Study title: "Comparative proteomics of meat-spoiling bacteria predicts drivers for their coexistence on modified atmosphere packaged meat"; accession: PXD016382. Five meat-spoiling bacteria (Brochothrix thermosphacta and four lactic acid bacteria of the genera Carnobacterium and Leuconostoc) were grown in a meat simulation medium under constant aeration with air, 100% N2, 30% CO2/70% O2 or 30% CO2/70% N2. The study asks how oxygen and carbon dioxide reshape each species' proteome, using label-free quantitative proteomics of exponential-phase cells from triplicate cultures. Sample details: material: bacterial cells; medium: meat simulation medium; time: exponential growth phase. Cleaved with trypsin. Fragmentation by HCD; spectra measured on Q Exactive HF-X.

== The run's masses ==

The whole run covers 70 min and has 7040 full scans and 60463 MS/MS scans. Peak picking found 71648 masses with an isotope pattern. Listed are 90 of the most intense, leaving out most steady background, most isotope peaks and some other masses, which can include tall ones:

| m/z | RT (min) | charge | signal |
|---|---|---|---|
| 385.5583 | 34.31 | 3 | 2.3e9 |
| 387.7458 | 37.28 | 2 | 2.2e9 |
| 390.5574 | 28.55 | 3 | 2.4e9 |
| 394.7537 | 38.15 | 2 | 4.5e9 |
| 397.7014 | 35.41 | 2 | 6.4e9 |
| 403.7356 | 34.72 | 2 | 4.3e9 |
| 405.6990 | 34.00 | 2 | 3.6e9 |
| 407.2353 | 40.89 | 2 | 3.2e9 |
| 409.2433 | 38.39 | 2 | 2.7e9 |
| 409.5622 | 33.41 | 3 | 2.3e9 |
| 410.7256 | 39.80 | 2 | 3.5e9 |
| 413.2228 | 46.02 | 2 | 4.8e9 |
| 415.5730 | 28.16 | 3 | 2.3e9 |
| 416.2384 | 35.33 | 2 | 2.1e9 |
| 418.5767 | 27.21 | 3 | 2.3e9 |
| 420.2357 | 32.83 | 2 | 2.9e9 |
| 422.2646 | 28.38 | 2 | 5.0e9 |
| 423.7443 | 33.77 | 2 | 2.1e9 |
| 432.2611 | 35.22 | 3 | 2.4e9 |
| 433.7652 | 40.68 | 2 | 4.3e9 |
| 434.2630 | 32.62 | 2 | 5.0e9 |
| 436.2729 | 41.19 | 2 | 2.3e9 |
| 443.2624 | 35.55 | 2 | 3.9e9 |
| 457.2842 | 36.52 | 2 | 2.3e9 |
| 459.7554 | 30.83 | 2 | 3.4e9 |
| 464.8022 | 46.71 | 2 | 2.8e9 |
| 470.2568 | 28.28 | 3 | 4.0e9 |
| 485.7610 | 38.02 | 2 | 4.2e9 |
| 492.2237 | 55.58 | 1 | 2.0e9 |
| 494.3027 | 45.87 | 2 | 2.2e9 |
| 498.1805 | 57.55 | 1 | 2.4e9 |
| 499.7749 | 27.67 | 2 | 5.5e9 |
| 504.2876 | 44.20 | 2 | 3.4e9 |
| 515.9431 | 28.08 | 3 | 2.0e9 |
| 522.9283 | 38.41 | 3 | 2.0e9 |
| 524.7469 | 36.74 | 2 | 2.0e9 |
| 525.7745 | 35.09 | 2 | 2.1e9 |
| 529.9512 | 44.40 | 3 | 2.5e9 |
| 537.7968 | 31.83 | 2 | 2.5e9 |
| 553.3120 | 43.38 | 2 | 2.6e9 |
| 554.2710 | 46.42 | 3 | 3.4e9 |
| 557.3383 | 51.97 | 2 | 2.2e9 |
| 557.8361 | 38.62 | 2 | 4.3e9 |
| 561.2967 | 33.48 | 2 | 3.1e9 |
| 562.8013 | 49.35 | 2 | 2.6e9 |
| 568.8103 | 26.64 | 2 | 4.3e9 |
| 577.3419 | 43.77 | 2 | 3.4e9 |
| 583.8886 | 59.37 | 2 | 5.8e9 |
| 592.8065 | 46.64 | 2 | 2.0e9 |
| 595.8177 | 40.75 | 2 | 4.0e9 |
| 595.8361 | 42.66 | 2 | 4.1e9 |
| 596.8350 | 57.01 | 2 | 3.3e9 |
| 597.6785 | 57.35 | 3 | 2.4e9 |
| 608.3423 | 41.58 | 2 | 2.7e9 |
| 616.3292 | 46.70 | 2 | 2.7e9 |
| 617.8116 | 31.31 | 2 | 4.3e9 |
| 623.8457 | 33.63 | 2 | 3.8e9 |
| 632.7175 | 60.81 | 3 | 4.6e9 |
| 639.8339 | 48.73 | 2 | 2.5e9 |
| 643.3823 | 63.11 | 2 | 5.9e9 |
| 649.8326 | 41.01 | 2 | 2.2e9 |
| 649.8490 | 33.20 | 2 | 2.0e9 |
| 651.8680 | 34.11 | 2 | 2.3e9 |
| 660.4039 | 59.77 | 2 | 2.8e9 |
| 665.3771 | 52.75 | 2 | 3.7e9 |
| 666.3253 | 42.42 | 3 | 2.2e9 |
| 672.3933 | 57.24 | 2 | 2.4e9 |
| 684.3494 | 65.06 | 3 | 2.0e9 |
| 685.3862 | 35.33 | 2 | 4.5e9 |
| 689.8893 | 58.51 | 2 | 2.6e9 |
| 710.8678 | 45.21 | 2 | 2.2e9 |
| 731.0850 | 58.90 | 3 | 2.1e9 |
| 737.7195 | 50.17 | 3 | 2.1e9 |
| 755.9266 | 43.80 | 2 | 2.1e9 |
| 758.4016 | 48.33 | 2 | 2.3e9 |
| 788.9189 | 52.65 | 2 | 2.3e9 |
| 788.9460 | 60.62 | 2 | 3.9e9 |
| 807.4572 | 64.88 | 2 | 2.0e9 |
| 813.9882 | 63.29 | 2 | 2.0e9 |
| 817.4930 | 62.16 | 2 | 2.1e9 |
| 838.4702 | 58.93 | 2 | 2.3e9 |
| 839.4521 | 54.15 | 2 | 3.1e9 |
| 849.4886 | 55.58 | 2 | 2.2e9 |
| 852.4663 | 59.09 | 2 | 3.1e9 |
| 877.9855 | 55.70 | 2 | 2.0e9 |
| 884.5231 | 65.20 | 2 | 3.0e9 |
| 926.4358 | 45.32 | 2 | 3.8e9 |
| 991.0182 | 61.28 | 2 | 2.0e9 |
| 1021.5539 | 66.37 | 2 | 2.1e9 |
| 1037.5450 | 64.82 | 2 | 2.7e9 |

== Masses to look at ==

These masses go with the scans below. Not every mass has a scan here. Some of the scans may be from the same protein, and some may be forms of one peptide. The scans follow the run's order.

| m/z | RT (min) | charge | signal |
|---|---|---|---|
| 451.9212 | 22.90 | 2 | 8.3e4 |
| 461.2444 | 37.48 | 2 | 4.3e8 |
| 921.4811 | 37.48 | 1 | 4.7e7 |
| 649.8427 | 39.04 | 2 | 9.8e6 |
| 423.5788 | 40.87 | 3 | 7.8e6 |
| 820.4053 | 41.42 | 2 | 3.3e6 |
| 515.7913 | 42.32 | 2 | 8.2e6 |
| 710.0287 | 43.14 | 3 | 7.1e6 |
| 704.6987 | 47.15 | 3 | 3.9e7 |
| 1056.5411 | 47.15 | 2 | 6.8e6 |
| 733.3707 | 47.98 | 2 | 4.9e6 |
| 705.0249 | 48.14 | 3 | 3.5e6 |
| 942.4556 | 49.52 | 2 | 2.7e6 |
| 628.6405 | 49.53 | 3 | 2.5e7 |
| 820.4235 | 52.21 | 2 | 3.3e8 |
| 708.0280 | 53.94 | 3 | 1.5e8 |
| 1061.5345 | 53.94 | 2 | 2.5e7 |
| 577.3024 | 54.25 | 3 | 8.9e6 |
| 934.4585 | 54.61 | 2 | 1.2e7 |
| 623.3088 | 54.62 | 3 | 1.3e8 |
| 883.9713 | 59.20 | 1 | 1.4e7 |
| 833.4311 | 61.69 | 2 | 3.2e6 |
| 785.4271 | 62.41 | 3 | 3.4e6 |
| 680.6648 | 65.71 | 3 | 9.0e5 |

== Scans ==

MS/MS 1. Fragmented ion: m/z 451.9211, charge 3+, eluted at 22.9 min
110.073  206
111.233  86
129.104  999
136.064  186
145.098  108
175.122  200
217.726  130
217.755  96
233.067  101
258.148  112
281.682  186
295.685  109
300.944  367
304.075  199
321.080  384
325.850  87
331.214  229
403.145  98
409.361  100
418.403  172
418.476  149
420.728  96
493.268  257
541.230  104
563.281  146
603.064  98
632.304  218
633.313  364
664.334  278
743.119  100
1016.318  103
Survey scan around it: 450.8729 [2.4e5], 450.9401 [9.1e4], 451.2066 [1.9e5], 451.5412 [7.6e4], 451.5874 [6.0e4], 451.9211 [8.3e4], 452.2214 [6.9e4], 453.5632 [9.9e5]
Candidate sequences: unassigned

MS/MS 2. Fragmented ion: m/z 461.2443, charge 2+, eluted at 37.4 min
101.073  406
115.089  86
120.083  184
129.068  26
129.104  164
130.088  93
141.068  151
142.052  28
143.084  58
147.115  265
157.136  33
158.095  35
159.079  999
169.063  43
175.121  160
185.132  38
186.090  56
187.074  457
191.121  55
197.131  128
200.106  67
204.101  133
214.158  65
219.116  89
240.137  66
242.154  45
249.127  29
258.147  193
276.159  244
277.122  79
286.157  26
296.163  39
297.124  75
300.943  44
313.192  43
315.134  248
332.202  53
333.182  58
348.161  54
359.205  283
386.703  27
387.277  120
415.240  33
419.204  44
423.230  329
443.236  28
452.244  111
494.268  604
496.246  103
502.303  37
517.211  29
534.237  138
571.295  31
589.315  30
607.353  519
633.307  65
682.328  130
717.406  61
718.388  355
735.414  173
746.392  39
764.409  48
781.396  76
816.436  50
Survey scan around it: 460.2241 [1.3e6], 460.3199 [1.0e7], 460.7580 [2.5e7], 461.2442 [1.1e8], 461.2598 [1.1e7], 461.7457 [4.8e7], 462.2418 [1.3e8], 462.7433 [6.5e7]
Candidate sequences: {"DAQIAFEK": "99%"}
From: DNA-directed RNA polymerase subunit epsilon (rnpZA, A0A1D2KQ32)
What each peak is: 159.079 [a2], 494.268 [y4], 607.353 [y5], 187.074 [b2], 101.073 [Imm-Q], 718.388 [y6-NH3], 423.230 [y3], 359.205 [y6-H2O^2+], 147.115 [y1], 315.134 [b3], 276.159 [y2], 258.147 [y2-H2O], 120.083 [Imm-F], 735.414 [y6], 129.104 [y1-H2O], 130.088 [y1-NH3], 219.116 [int(AF)], 277.122 [int(FE)], 297.124 [b3-H2O], 200.106 [int(AQ)], 214.158 [int(QI-CO)], 717.406 [y6-H2O], 191.121 [int(AF-CO)], 348.161 [int(AFE)], 332.202 [int(IAF)], 242.154 [int(QI)], 313.192 [int(AQI)], 169.063 [b2-H2O], 185.132 [int(IA)], 157.136 [int(IA-CO)], 249.127 [int(FE-CO)]
Apparently also in the isolation window: RFDDVLR, 2+, precursor 460.76. Ions: 175.121 [y1], 387.277 [y3], 502.303 [y4], 534.237 [b4], 633.307 [b5], 746.392 [b6], 764.409 [y6]

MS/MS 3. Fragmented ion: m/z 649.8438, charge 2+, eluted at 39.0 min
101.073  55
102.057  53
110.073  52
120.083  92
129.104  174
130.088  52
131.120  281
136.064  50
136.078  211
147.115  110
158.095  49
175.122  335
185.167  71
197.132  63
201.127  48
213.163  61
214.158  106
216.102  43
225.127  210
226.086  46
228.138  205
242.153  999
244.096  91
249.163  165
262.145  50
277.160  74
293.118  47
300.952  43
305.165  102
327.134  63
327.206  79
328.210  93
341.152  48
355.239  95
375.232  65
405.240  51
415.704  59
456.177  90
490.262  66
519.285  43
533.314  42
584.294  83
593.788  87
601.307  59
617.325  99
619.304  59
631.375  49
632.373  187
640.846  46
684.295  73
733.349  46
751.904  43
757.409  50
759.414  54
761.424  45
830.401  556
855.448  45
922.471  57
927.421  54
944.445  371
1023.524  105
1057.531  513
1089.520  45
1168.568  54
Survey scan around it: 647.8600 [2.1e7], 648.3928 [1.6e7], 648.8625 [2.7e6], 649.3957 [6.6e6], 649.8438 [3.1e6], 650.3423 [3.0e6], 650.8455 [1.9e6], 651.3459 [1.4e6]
Candidate sequences: {"IQINPNEDIDK": "99%"}
From: Mechanosensitive ion channel family protein (mscT, A0A291BZ52)
What each peak is: 242.153 [b2], 830.401 [y7], 1057.531 [y9], 944.445 [y8], 225.127 [b2-NH3], 228.138 [int(IN)], 129.104 [y1-H2O], 147.115 [y1], 214.158 [a2], 355.239 [b3], 244.096 [int(NE)], 456.177 [int(PNED)], 584.294 [y10-H2O^2+], 684.295 [int(PNEDID)], 490.262 [y4], 375.232 [y3], 619.304 [y5], 415.704 [y7^2+], 101.073 [Imm-Q], 1168.568 [y10-NH3], 927.421 [y8-NH3], 102.057 [Imm-E], 130.088 [y1-NH3], 262.145 [y2], 341.152 [int(PNE)], 733.349 [y6], 226.086 [int(NE-H2O)], 216.102 [int(NE-CO)]

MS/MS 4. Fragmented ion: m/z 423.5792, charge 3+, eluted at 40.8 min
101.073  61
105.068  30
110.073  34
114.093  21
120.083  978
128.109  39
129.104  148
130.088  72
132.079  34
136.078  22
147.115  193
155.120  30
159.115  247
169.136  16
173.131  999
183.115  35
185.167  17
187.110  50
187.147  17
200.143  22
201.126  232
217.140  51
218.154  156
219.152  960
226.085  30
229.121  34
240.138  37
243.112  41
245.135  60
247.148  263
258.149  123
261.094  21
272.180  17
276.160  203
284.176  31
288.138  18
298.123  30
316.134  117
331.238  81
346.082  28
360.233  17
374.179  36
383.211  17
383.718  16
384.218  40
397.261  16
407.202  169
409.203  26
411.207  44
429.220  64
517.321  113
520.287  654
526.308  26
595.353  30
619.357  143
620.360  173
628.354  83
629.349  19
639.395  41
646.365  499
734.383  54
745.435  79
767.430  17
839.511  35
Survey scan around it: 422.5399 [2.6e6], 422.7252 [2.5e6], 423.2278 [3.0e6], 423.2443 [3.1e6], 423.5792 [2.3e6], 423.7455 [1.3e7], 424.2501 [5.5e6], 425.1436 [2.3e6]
Candidate sequences: none found

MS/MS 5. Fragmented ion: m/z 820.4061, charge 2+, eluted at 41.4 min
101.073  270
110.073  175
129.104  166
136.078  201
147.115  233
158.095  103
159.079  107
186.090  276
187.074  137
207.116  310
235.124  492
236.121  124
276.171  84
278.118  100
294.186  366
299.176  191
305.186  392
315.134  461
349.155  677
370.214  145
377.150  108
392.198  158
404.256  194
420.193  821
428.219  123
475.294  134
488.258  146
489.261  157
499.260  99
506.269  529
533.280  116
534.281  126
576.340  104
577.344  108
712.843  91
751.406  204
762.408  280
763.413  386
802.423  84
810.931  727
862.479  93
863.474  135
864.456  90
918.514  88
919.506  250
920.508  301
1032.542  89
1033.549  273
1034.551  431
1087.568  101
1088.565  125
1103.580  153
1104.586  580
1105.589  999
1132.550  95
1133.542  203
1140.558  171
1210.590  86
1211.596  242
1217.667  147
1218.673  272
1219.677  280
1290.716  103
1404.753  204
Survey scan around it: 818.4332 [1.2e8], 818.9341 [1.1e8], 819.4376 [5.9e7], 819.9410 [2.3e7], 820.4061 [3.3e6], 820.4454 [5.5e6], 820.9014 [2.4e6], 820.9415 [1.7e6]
Candidate sequences: {"DAQIAFEKNDPDFK picked at isotope +2": "99%"}
From: DNA-directed RNA polymerase subunit epsilon (rnpZA, A0A1D2KQ32)
What each peak is: 506.269 [y4], 315.134 [b3], 294.186 [y2], 101.073 [Imm-Q], 1211.596 [b11-H2O], 147.115 [y1], 129.104 [y1-H2O], 488.258 [y4-H2O], 187.074 [b2], 428.219 [b4], 159.079 [a2], 499.260 [b5], 1132.550 [b10], 1210.590 [y10]

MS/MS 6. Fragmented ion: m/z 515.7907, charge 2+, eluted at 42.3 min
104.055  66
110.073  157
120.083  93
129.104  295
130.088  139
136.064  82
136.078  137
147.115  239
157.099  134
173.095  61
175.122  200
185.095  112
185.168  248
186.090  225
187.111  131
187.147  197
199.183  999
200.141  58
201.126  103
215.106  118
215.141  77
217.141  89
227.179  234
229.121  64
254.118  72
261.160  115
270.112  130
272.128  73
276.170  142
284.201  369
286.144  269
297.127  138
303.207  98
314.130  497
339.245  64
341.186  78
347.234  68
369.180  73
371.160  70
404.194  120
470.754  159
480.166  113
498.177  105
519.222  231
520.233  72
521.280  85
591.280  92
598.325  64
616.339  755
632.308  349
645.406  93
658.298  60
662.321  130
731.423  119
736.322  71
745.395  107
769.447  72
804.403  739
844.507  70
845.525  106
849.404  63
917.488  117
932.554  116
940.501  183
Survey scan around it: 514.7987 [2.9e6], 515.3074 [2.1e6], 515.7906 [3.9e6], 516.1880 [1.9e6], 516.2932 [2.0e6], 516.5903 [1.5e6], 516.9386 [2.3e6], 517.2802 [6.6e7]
Candidate sequences: {"IIGMPGDTVK": "99%"}
From: Signal peptidase I (BTBSAS_110011, A0A2X0S1K0)
What each peak is: 199.183 [a2], 616.339 [y6], 804.403 [y8], 284.201 [b3], 129.104 [y1-H2O], 147.115 [y1], 227.179 [b2], 130.088 [y1-NH3], 270.112 [int(PGD)], 917.488 [y9], 371.160 [int(PGDT)], 347.234 [y3], 104.055 [Imm-M], 598.325 [y6-H2O]

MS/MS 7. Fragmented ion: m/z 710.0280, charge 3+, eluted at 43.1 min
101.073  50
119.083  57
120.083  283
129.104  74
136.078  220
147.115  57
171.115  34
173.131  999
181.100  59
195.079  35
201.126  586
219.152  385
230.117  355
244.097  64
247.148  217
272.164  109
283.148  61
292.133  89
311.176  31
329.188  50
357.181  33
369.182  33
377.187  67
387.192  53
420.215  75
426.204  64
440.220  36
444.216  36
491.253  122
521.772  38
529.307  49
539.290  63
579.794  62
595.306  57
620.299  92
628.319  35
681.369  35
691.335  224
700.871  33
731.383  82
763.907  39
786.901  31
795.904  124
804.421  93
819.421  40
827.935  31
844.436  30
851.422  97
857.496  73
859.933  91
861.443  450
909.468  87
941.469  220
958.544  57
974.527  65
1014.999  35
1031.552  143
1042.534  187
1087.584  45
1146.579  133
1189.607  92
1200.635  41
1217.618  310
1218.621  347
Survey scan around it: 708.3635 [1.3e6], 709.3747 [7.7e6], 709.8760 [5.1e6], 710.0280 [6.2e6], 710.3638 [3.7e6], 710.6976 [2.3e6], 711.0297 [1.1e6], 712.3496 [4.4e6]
Candidate sequences: {"VFYQENM(+15.99)IETPLRENTK": "99%"}
From: DNA-directed RNA polymerase subunit epsilon (rnpZA, A0A1D2KQ32)
What each peak is: 219.152 [a2], 120.083 [Imm-F], 941.469 [y15^2+], 136.078 [Imm-Y], 247.148 [b2], 795.904 [y13^2+], 491.253 [y4], 851.422 [y14-NH3^2+], 859.933 [y14^2+], 909.468 [y15-CH4SO^2+], 731.383 [y12^2+], 129.104 [y1-H2O], 857.496 [y7], 958.544 [y8], 147.115 [y1], 101.073 [Imm-Q], 1087.584 [y9], 819.421 [b13^2+], 763.907 [y13-CH4SO^2+], 1014.999 [y16^2+], 786.901 [y13-H2O^2+], 827.935 [y14-CH4SO^2+]

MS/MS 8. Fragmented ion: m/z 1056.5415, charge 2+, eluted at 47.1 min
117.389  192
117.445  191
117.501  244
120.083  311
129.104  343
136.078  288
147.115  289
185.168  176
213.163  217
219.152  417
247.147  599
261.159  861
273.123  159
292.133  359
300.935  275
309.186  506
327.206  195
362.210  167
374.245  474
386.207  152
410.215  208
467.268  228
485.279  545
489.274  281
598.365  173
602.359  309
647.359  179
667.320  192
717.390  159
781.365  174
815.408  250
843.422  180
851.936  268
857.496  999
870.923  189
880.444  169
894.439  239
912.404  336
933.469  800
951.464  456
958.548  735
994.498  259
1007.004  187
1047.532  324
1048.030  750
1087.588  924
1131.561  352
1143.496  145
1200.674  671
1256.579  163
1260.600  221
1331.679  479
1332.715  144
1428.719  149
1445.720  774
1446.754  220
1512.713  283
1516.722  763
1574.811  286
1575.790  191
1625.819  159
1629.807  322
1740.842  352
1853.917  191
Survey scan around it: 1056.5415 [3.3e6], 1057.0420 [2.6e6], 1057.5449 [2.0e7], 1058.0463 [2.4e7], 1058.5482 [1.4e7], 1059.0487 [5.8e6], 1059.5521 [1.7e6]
Compared with scan 7, this peptide measures about 15.99 Da lighter. Shared peaks include scan 7's b2, y1, y7, y8 and y9. Shifted by that mass, divided by the ion's charge: that scan's y14^2+ to 851.936, y15^2+ to 933.469, y16^2+ to 1007.004.
Candidate sequences: {"VFYQENMIETPLRENTK": "98%"}
From: DNA-directed RNA polymerase subunit epsilon (rnpZA, A0A1D2KQ32)
What each peak is: 857.496 [y7], 1087.588 [y9], 933.469 [y15^2+], 1048.030 [p-NH3^2+], 958.548 [y8], 1200.674 [y10], 247.147 [b2], 219.152 [a2], 292.133 [int(YQ)], 129.104 [y1-H2O], 912.404 [b7], 1047.532 [p-H2O^2+], 120.083 [Imm-F], 147.115 [y1], 136.078 [Imm-Y], 1574.811 [y13], 851.936 [y14^2+], 410.215 [b3], 667.320 [b5], 1007.004 [y16^2+], 843.422 [y14-NH3^2+], 647.359 [y5], 781.365 [b6], 362.210 [y3], 1428.719 [y12-NH3]

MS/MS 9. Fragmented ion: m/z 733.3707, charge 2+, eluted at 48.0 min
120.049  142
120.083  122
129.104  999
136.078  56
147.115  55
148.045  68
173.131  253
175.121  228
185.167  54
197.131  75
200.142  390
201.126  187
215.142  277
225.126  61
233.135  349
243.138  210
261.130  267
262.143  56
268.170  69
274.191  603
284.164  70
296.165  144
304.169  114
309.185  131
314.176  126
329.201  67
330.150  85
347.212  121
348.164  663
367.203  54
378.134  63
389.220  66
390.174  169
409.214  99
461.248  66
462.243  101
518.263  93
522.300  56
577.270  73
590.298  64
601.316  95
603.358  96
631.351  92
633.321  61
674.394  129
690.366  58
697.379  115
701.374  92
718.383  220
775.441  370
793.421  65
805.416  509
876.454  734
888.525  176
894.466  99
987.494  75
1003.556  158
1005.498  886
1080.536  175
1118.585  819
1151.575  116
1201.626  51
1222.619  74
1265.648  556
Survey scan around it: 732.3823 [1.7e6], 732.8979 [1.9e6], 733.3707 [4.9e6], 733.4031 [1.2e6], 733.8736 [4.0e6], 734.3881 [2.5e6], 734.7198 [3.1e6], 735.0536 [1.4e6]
Candidate sequences: {"SLM(+15.99)IEASSIEDVR": "90%"}
From: DNA-directed RNA polymerase subunit epsilon (rnpZA, A0A1D2KQ32)
What each peak is: 1005.498 [y9], 1118.585 [y10], 876.454 [y8], 348.164 [b3], 274.191 [y2], 805.416 [y7], 233.135 [int(LM(+15.99)-CO)], 261.130 [int(LM(+15.99))], 173.131 [a2], 175.121 [y1], 718.383 [y6], 201.126 [b2], 390.174 [int(M(+15.99)IE)], 601.316 [y11-CH4SO^2+], 518.263 [y4], 631.351 [y5], 701.374 [p-CH4SO^2+], 330.150 [b3-H2O], 987.494 [y9-H2O], 284.164 [b3-CH4SO], 389.220 [y3], 461.248 [b4], 590.298 [b5], 633.321 [y11^2+], 1201.626 [y11-CH4SO]
Apparently also in the isolation window: ELAAGETGDVIFDK, 2+, precursor 732.88. Ions: 147.115 [y1], 243.138 [b2], 262.143 [y2], 314.176 [b3], 409.214 [y3], 522.300 [y4], 793.421 [y7], 894.466 [y8], 1080.536 [y10], 1151.575 [y11], 1222.619 [y12]

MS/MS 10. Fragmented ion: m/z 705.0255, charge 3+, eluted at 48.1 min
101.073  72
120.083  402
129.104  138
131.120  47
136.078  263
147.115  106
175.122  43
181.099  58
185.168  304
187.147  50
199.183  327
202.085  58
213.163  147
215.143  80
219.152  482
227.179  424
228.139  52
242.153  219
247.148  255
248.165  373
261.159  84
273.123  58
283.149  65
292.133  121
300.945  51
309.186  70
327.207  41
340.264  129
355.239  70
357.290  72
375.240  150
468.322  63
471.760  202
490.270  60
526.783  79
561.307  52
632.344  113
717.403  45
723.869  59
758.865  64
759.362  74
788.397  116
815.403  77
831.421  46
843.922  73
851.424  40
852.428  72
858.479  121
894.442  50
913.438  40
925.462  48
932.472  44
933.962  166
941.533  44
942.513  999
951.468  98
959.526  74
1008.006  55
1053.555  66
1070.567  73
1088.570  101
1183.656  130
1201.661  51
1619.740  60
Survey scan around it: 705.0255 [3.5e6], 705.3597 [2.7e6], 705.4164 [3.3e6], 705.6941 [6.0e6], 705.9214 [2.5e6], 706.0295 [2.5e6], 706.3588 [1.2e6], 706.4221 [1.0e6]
Relative to scan 8, the neutral mass is about 0.99 Da heavier. Shared peaks include that scan's b2 and y1. Shifted by that mass, divided by the ion's charge: scan 8's y7 to 858.479, y8 to 959.526, y9 to 1088.570, y10 to 1201.661, y14^2+ to 852.428.
Candidate sequences: {"VFYQENMIETPLREN(+0.98)TK": "95%"}
From: DNA-directed RNA polymerase subunit epsilon (rnpZA, A0A1D2KQ32)
What each peak is: 219.152 [a2], 120.083 [Imm-F], 248.165 [y2], 136.078 [Imm-Y], 247.148 [b2], 933.962 [y15^2+], 129.104 [y1-H2O], 1183.656 [y10-H2O], 858.479 [y7], 788.397 [y13^2+], 147.115 [y1], 1088.570 [y9], 959.526 [y8], 1070.567 [y9-H2O], 843.922 [y14-NH3^2+], 101.073 [Imm-Q], 852.428 [y14^2+], 723.869 [y12^2+], 1201.661 [y10]

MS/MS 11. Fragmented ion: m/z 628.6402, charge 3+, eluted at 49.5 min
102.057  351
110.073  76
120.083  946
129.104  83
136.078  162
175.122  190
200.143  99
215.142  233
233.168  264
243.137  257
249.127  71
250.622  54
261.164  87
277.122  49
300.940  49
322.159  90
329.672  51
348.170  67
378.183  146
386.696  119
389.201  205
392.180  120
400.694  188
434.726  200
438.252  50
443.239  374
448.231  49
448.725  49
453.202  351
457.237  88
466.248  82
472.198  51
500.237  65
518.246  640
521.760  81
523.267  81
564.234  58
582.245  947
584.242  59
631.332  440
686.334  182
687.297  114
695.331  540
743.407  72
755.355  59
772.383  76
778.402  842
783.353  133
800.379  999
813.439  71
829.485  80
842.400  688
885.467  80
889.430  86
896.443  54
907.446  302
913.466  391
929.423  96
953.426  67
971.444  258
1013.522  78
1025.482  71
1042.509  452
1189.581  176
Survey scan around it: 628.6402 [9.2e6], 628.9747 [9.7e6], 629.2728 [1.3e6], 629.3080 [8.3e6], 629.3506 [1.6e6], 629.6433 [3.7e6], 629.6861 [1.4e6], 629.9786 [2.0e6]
Candidate sequences: {"LTNHGYNIEFIEMM(+15.99)R": "90%", "LTNHGYNIEFIEM(+15.99)MR": "10%"}
The peaks do not settle the modification site.
From: DNA-directed RNA polymerase subunit epsilon (rnpZA, A0A1D2KQ32)
What each peak is (best match): 800.379 [b7], 582.245 [y4], 120.083 [Imm-F], 778.402 [y6-CH4SO], 842.400 [y6], 518.246 [y4-CH4SO], 695.331 [y5], 1042.509 [b9], 631.332 [y5-CH4SO], 913.466 [b8], 453.202 [y3], 102.057 [Imm-E], 907.446 [y7-CH4SO], 233.168 [int(FI-CO)], 971.444 [y7], 243.137 [int(IE)], 215.142 [b2], 389.201 [y3-CH4SO], 175.122 [y1], 400.694 [b7^2+], 686.334 [b6], 1189.581 [b10], 136.078 [Imm-Y], 783.353 [b7-NH3], 392.180 [b7-NH3^2+], 322.159 [y2], 457.237 [b8^2+], 261.164 [int(FI)], 466.248 [b4], 523.267 [b5], 521.760 [b9^2+], 885.467 [a8], 772.383 [a7], 110.073 [Imm-H], 1025.482 [b9-NH3], 249.127 [int(EF-CO)], 348.170 [y5^2+], 564.234 [y4-H2O], 896.443 [b8-NH3], 472.198 [int(NHGY)], 438.252 [a4], 448.725 [b8-NH3^2+], 277.122 [int(EF)]

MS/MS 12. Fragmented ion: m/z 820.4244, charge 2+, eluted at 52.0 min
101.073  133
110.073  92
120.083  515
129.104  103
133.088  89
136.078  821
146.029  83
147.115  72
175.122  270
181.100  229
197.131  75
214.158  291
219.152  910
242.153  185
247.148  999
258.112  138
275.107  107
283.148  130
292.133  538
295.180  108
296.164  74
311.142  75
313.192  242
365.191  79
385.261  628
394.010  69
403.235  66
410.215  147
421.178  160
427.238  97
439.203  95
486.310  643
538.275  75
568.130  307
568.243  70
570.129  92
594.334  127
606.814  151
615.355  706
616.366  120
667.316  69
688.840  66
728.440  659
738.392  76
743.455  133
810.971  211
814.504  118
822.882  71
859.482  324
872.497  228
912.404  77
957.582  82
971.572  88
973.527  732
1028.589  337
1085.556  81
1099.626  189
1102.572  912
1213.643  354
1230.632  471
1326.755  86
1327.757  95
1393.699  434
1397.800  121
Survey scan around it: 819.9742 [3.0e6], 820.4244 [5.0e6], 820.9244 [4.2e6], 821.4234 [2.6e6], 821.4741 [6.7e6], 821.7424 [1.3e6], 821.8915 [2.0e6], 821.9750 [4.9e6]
Compared with scan 8, this peptide measures about 472.23 Da lighter. The peaks in common include scan 8's b2, b3, b5 and b7. Shifted by that mass: that scan's y5 to 175.122 (y1 here), y7 to 385.261 (y3 here), y8 to 486.310 (y4 here), y9 to 615.355 (y5 here), y10 to 728.440 (y6 here).
Candidate sequences: {"VFYQENMIETPLR": "99%"}
From: DNA-directed RNA polymerase subunit epsilon (rnpZA, A0A1D2KQ32)
What each peak is: 247.148 [b2], 1102.572 [y9], 219.152 [a2], 136.078 [Imm-Y], 973.527 [y8], 615.355 [y5], 728.440 [y6], 486.310 [y4], 385.261 [y3], 292.133 [int(YQ)], 120.083 [Imm-F], 1230.632 [y10], 1393.699 [y11], 859.482 [y7], 175.122 [y1], 421.178 [int(YQE)], 606.814 [y10-H2O^2+], 410.215 [b3], 258.112 [int(QE)], 101.073 [Imm-Q], 283.148 [int(FY-CO)], 439.203 [int(FYQ)], 912.404 [b7], 311.142 [int(FY)], 538.275 [b4], 667.316 [b5], 688.840 [y11-NH3^2+]
Apparently also in the isolation window: QIALNAGVEGAVIVER, 2+, precursor 819.98. Ions: 242.153 [b2], 313.192 [b3], 403.235 [y3], 743.455 [y7], 872.497 [y8], 971.572 [y9], 1028.589 [y10], 1099.626 [y11], 1326.755 [y13], 1397.800 [y14]

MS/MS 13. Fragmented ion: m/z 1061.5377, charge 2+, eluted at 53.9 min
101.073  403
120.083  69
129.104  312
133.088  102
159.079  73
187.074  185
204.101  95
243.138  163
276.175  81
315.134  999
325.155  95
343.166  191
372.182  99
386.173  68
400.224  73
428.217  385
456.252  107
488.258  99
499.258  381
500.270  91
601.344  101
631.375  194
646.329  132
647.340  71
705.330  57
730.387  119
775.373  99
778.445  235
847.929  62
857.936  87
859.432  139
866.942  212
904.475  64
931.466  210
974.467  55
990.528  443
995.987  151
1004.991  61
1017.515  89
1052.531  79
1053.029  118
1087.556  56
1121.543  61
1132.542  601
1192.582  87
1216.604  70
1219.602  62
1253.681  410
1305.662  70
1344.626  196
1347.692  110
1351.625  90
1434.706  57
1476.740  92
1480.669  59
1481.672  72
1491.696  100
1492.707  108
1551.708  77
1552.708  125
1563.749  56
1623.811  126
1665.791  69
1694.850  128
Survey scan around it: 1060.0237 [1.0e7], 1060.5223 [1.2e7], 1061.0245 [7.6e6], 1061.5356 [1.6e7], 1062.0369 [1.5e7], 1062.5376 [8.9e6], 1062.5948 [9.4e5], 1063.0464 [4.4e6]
Against scan 2, this peptide measures about 1200.59 Da heavier. Recurring here: that scan's b2 and b3. Shifted by that mass: that scan's y1 to 1347.692 (y11 here), y2 to 1476.740 (y12 here), y3 to 1623.811 (y13 here), y4 to 1694.850 (y14 here).
Candidate sequences: {"DAQIAFEKNDPDFKLEEI": "99%"}
From: DNA-directed RNA polymerase subunit epsilon (rnpZA, A0A1D2KQ32)
What each peak is: 315.134 [b3], 1132.542 [b10], 990.528 [y8], 101.073 [Imm-Q], 428.217 [b4], 499.258 [b5], 778.445 [y6], 866.942 [b15^2+], 931.466 [b16^2+], 1344.626 [b12], 631.375 [y5], 187.074 [b2], 243.138 [y2-H2O], 995.987 [b17^2+], 646.329 [b6], 1694.850 [y14], 1623.811 [y13], 730.387 [int(PDFKLE)], 1053.029 [p-NH3^2+], 1347.692 [y11], 1492.707 [b13 isotope], 601.344 [int(PDFKL)], 1491.696 [b13], 488.258 [int(PDFK)], 372.182 [y3-H2O], 775.373 [b7], 1476.740 [y12], 1017.515 [b9], 857.936 [b15-H2O^2+], 276.175 [int(FK)], 1052.531 [p-H2O^2+], 400.224 [a4], 159.079 [a2], 120.083 [Imm-F], 904.475 [y15^2+], 1219.602 [y10], 847.929 [y14^2+], 1087.556 [y9-H2O]

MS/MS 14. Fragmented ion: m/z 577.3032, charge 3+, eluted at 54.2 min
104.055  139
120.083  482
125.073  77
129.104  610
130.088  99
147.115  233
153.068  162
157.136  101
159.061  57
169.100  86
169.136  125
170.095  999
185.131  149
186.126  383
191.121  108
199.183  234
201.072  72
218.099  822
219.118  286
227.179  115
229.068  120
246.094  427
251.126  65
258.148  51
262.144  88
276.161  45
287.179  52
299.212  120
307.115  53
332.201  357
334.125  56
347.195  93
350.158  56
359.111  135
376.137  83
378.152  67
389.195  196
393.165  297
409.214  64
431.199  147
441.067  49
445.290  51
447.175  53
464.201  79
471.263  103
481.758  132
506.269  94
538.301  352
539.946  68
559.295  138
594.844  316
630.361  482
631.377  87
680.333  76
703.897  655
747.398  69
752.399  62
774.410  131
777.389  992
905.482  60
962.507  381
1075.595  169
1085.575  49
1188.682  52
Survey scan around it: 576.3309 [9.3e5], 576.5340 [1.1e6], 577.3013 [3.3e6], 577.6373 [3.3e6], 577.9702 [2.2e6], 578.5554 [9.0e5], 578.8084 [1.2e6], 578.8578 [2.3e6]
Candidate sequences: unknown

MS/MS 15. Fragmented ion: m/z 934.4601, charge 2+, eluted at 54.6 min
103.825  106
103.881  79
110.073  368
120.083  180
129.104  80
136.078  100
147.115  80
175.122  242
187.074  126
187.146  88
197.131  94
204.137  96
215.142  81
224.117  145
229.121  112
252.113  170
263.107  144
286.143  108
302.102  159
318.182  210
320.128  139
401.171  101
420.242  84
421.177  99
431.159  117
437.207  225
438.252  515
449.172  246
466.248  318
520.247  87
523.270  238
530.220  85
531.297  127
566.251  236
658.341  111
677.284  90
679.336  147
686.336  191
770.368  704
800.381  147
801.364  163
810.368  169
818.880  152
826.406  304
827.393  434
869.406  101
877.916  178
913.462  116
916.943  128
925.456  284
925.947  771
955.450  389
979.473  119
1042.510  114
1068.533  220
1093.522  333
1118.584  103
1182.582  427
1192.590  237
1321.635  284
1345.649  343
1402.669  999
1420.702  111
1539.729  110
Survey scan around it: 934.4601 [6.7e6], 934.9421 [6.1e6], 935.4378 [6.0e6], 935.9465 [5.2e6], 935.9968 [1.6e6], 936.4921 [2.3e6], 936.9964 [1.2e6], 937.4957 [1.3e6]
Against scan 11, the neutral mass is about 15.99 Da lighter. The peaks in common include that scan's b2, b4, b5, b6, b7, b8, b9 and y1. Shifted by that mass: that scan's y3 to 437.207, y4 to 566.251, y5 to 679.336, y6 to 826.406, y7 to 955.450.
Candidate sequences: {"LTNHGYNIEFIEMMR": "99%"}
From: DNA-directed RNA polymerase subunit epsilon (rnpZA, A0A1D2KQ32)
What each peak is: 1402.669 [y11], 925.947 [p-NH3^2+], 770.368 [y12^2+], 438.252 [a4], 827.393 [y13^2+], 1182.582 [y9], 955.450 [y7], 110.073 [Imm-H], 1345.649 [y10], 466.248 [b4], 826.406 [y6], 925.456 [p-H2O^2+], 175.122 [y1], 523.270 [b5], 566.251 [y4], 437.207 [y3], 1068.533 [y8], 686.336 [b6], 120.083 [Imm-F], 877.916 [y14^2+], 252.113 [int(NH)], 818.880 [y13-NH3^2+], 679.336 [y5], 800.381 [b7], 224.117 [int(NH-CO)], 913.462 [b8], 1042.510 [b9], 658.341 [a6], 1539.729 [y12], 869.406 [y14-NH3^2+], 136.078 [Imm-Y], 197.131 [b2-H2O], 187.146 [a2], 520.247 [int(YNIE)], 215.142 [b2]

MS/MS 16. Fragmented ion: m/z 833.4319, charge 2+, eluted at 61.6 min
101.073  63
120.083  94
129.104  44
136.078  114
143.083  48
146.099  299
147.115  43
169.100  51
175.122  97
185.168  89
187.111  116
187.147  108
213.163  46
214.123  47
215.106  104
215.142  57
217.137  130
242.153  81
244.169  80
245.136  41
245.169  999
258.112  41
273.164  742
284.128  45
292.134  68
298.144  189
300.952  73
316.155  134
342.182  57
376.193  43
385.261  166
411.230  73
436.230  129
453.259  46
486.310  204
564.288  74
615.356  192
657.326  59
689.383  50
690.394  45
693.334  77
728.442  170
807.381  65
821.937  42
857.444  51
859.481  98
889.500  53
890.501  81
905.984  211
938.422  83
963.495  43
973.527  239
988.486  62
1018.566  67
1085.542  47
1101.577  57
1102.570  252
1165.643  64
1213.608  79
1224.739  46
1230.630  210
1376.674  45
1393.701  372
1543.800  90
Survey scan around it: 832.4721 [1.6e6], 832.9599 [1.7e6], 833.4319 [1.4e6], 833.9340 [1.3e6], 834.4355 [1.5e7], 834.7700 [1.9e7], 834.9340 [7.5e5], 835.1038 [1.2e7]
Against scan 12, the neutral mass is about 26.02 Da heavier. The peaks in common include scan 12's y4, y5, y6, y7, y8, y9, y10 and y11. Moved by the same mass: scan 12's b2 to 273.164, b3 to 436.230, b4 to 564.288, b5 to 693.334, b7 to 938.422.
Candidate sequences: {"(+26.02)-VFYQENMIETPLR": "85%"}
From: DNA-directed RNA polymerase subunit epsilon (rnpZA, A0A1D2KQ32)
What each peak is: 245.169 [a2], 273.164 [b2], 1393.701 [y11], 1102.570 [y9], 973.527 [y8], 1230.630 [y10], 486.310 [y4], 615.356 [y5], 728.442 [y6], 385.261 [y3], 436.230 [b3], 136.078 [Imm-Y], 859.481 [y7], 175.122 [y1], 120.083 [Imm-F], 938.422 [b7], 1213.608 [y10-NH3], 693.334 [b5], 564.288 [b4], 292.134 [int(YQ)], 807.381 [b6], 101.073 [Imm-Q], 1085.542 [y9-NH3], 1376.674 [y11-NH3], 258.112 [int(QE)], 245.136 [int(MI)]

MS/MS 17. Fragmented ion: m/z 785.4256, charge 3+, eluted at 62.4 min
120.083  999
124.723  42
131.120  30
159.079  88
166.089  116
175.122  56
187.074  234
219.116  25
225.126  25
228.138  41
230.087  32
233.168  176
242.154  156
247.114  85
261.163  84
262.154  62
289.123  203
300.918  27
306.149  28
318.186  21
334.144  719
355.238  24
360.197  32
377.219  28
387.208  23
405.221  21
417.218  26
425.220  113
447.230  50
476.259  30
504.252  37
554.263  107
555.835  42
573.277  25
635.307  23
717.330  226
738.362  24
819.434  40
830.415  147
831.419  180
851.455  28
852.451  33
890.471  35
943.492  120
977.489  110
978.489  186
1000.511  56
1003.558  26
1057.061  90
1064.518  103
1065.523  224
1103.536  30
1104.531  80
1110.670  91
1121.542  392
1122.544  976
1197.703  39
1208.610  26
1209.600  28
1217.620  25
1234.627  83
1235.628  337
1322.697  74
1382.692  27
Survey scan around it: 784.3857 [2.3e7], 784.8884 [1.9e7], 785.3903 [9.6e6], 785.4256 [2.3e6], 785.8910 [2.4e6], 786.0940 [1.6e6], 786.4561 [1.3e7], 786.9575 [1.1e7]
Compared with scan 3, this peptide measures about 1055.58 Da heavier. Shared peaks include scan 3's b2 and b3. Shifted by that mass, divided by the ion's charge: that scan's y7^2+ to 943.492 (y17^2+ here).
Candidate sequences: {"IQINPNEDIDKALAAIEETTR": "90%"}
From: Mechanosensitive ion channel family protein (mscT, A0A291BZ52)
What each peak is: 242.154 [b2], 943.492 [y17^2+], 1057.061 [y19^2+], 1000.511 [y18^2+], 175.122 [y1], 819.434 [y7], 890.471 [y8], 360.197 [y3-NH3], 377.219 [y3], 1003.558 [y9], 225.126 [b2-NH3], 355.238 [b3], 635.307 [y5]
Apparently also in the isolation window: DAFLGSFLYEYSR, 2+, precursor 784.39. Ions: 187.074 [b2], 262.154 [y2], 334.144 [b3], 425.220 [y3], 447.230 [b4], 504.252 [b5], 554.263 [y4], 717.330 [y5], 830.415 [y6], 977.489 [y7], 1064.518 [y8], 1121.542 [y9], 1234.627 [y10]

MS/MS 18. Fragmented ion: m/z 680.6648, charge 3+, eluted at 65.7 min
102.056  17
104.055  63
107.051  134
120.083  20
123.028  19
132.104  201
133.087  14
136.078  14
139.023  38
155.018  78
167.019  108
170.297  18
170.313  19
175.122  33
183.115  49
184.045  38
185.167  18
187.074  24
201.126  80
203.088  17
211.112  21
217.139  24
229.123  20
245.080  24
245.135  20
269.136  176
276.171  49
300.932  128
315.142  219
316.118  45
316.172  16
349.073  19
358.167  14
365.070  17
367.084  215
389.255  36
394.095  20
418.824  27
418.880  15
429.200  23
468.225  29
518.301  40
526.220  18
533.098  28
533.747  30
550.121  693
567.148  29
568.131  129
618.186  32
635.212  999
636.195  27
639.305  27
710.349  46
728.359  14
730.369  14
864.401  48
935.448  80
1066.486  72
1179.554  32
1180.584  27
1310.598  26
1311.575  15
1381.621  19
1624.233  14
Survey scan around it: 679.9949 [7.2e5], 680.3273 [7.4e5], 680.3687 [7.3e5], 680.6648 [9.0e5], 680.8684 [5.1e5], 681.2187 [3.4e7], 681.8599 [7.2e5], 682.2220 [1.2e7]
Candidate sequences: none found

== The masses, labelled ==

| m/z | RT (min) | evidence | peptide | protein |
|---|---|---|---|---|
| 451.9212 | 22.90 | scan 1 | no label | - |
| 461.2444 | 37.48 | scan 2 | DAQIAFEK | rnpZA |
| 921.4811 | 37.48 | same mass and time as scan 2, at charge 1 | DAQIAFEK | rnpZA |
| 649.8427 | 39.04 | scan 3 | IQINPNEDIDK | mscT |
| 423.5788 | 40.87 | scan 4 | no label | - |
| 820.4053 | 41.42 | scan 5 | DAQIAFEKNDPDFK picked at isotope +2 | rnpZA |
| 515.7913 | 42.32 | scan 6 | IIGMPGDTVK | Signal peptidase I (A0A2X0S1K0) |
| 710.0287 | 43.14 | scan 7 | VFYQENM(+15.99)IETPLRENTK | rnpZA |
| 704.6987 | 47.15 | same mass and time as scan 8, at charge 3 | VFYQENMIETPLRENTK | rnpZA |
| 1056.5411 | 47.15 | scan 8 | VFYQENMIETPLRENTK | rnpZA |
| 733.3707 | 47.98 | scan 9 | SLM(+15.99)IEASSIEDVR | rnpZA |
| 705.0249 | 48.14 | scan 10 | VFYQENMIETPLREN(+0.98)TK | rnpZA |
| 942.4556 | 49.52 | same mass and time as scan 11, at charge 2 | LTNHGYNIEFIEMM(+15.99)R (site uncertain) | rnpZA |
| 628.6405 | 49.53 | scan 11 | LTNHGYNIEFIEMM(+15.99)R (site uncertain) | rnpZA |
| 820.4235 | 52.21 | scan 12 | VFYQENMIETPLR | rnpZA |
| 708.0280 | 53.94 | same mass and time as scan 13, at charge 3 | DAQIAFEKNDPDFKLEEI | rnpZA |
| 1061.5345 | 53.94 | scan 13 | DAQIAFEKNDPDFKLEEI | rnpZA |
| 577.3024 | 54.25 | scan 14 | no label | - |
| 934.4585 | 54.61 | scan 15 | LTNHGYNIEFIEMMR | rnpZA |
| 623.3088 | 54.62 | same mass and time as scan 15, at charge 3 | LTNHGYNIEFIEMMR | rnpZA |
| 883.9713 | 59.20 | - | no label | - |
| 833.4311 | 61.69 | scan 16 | (+26.02)-VFYQENMIETPLR | rnpZA |
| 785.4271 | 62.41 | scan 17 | IQINPNEDIDKALAAIEETTR | mscT |
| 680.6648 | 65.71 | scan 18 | no label | - |

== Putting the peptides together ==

- Scans 2, 5, 7, 8, 9, 10, 11, 12, 13, 15 and 16: 7 peptides of DNA-directed RNA polymerase subunit epsilon (rnpZA, A0A1D2KQ32). These scans cover residues 5-34 and 37-69 of its 69 residues.
- Scans 3 and 17: 2 peptides of Mechanosensitive ion channel family protein (mscT, A0A291BZ52). These scans cover residues 200-220 of its 292 residues.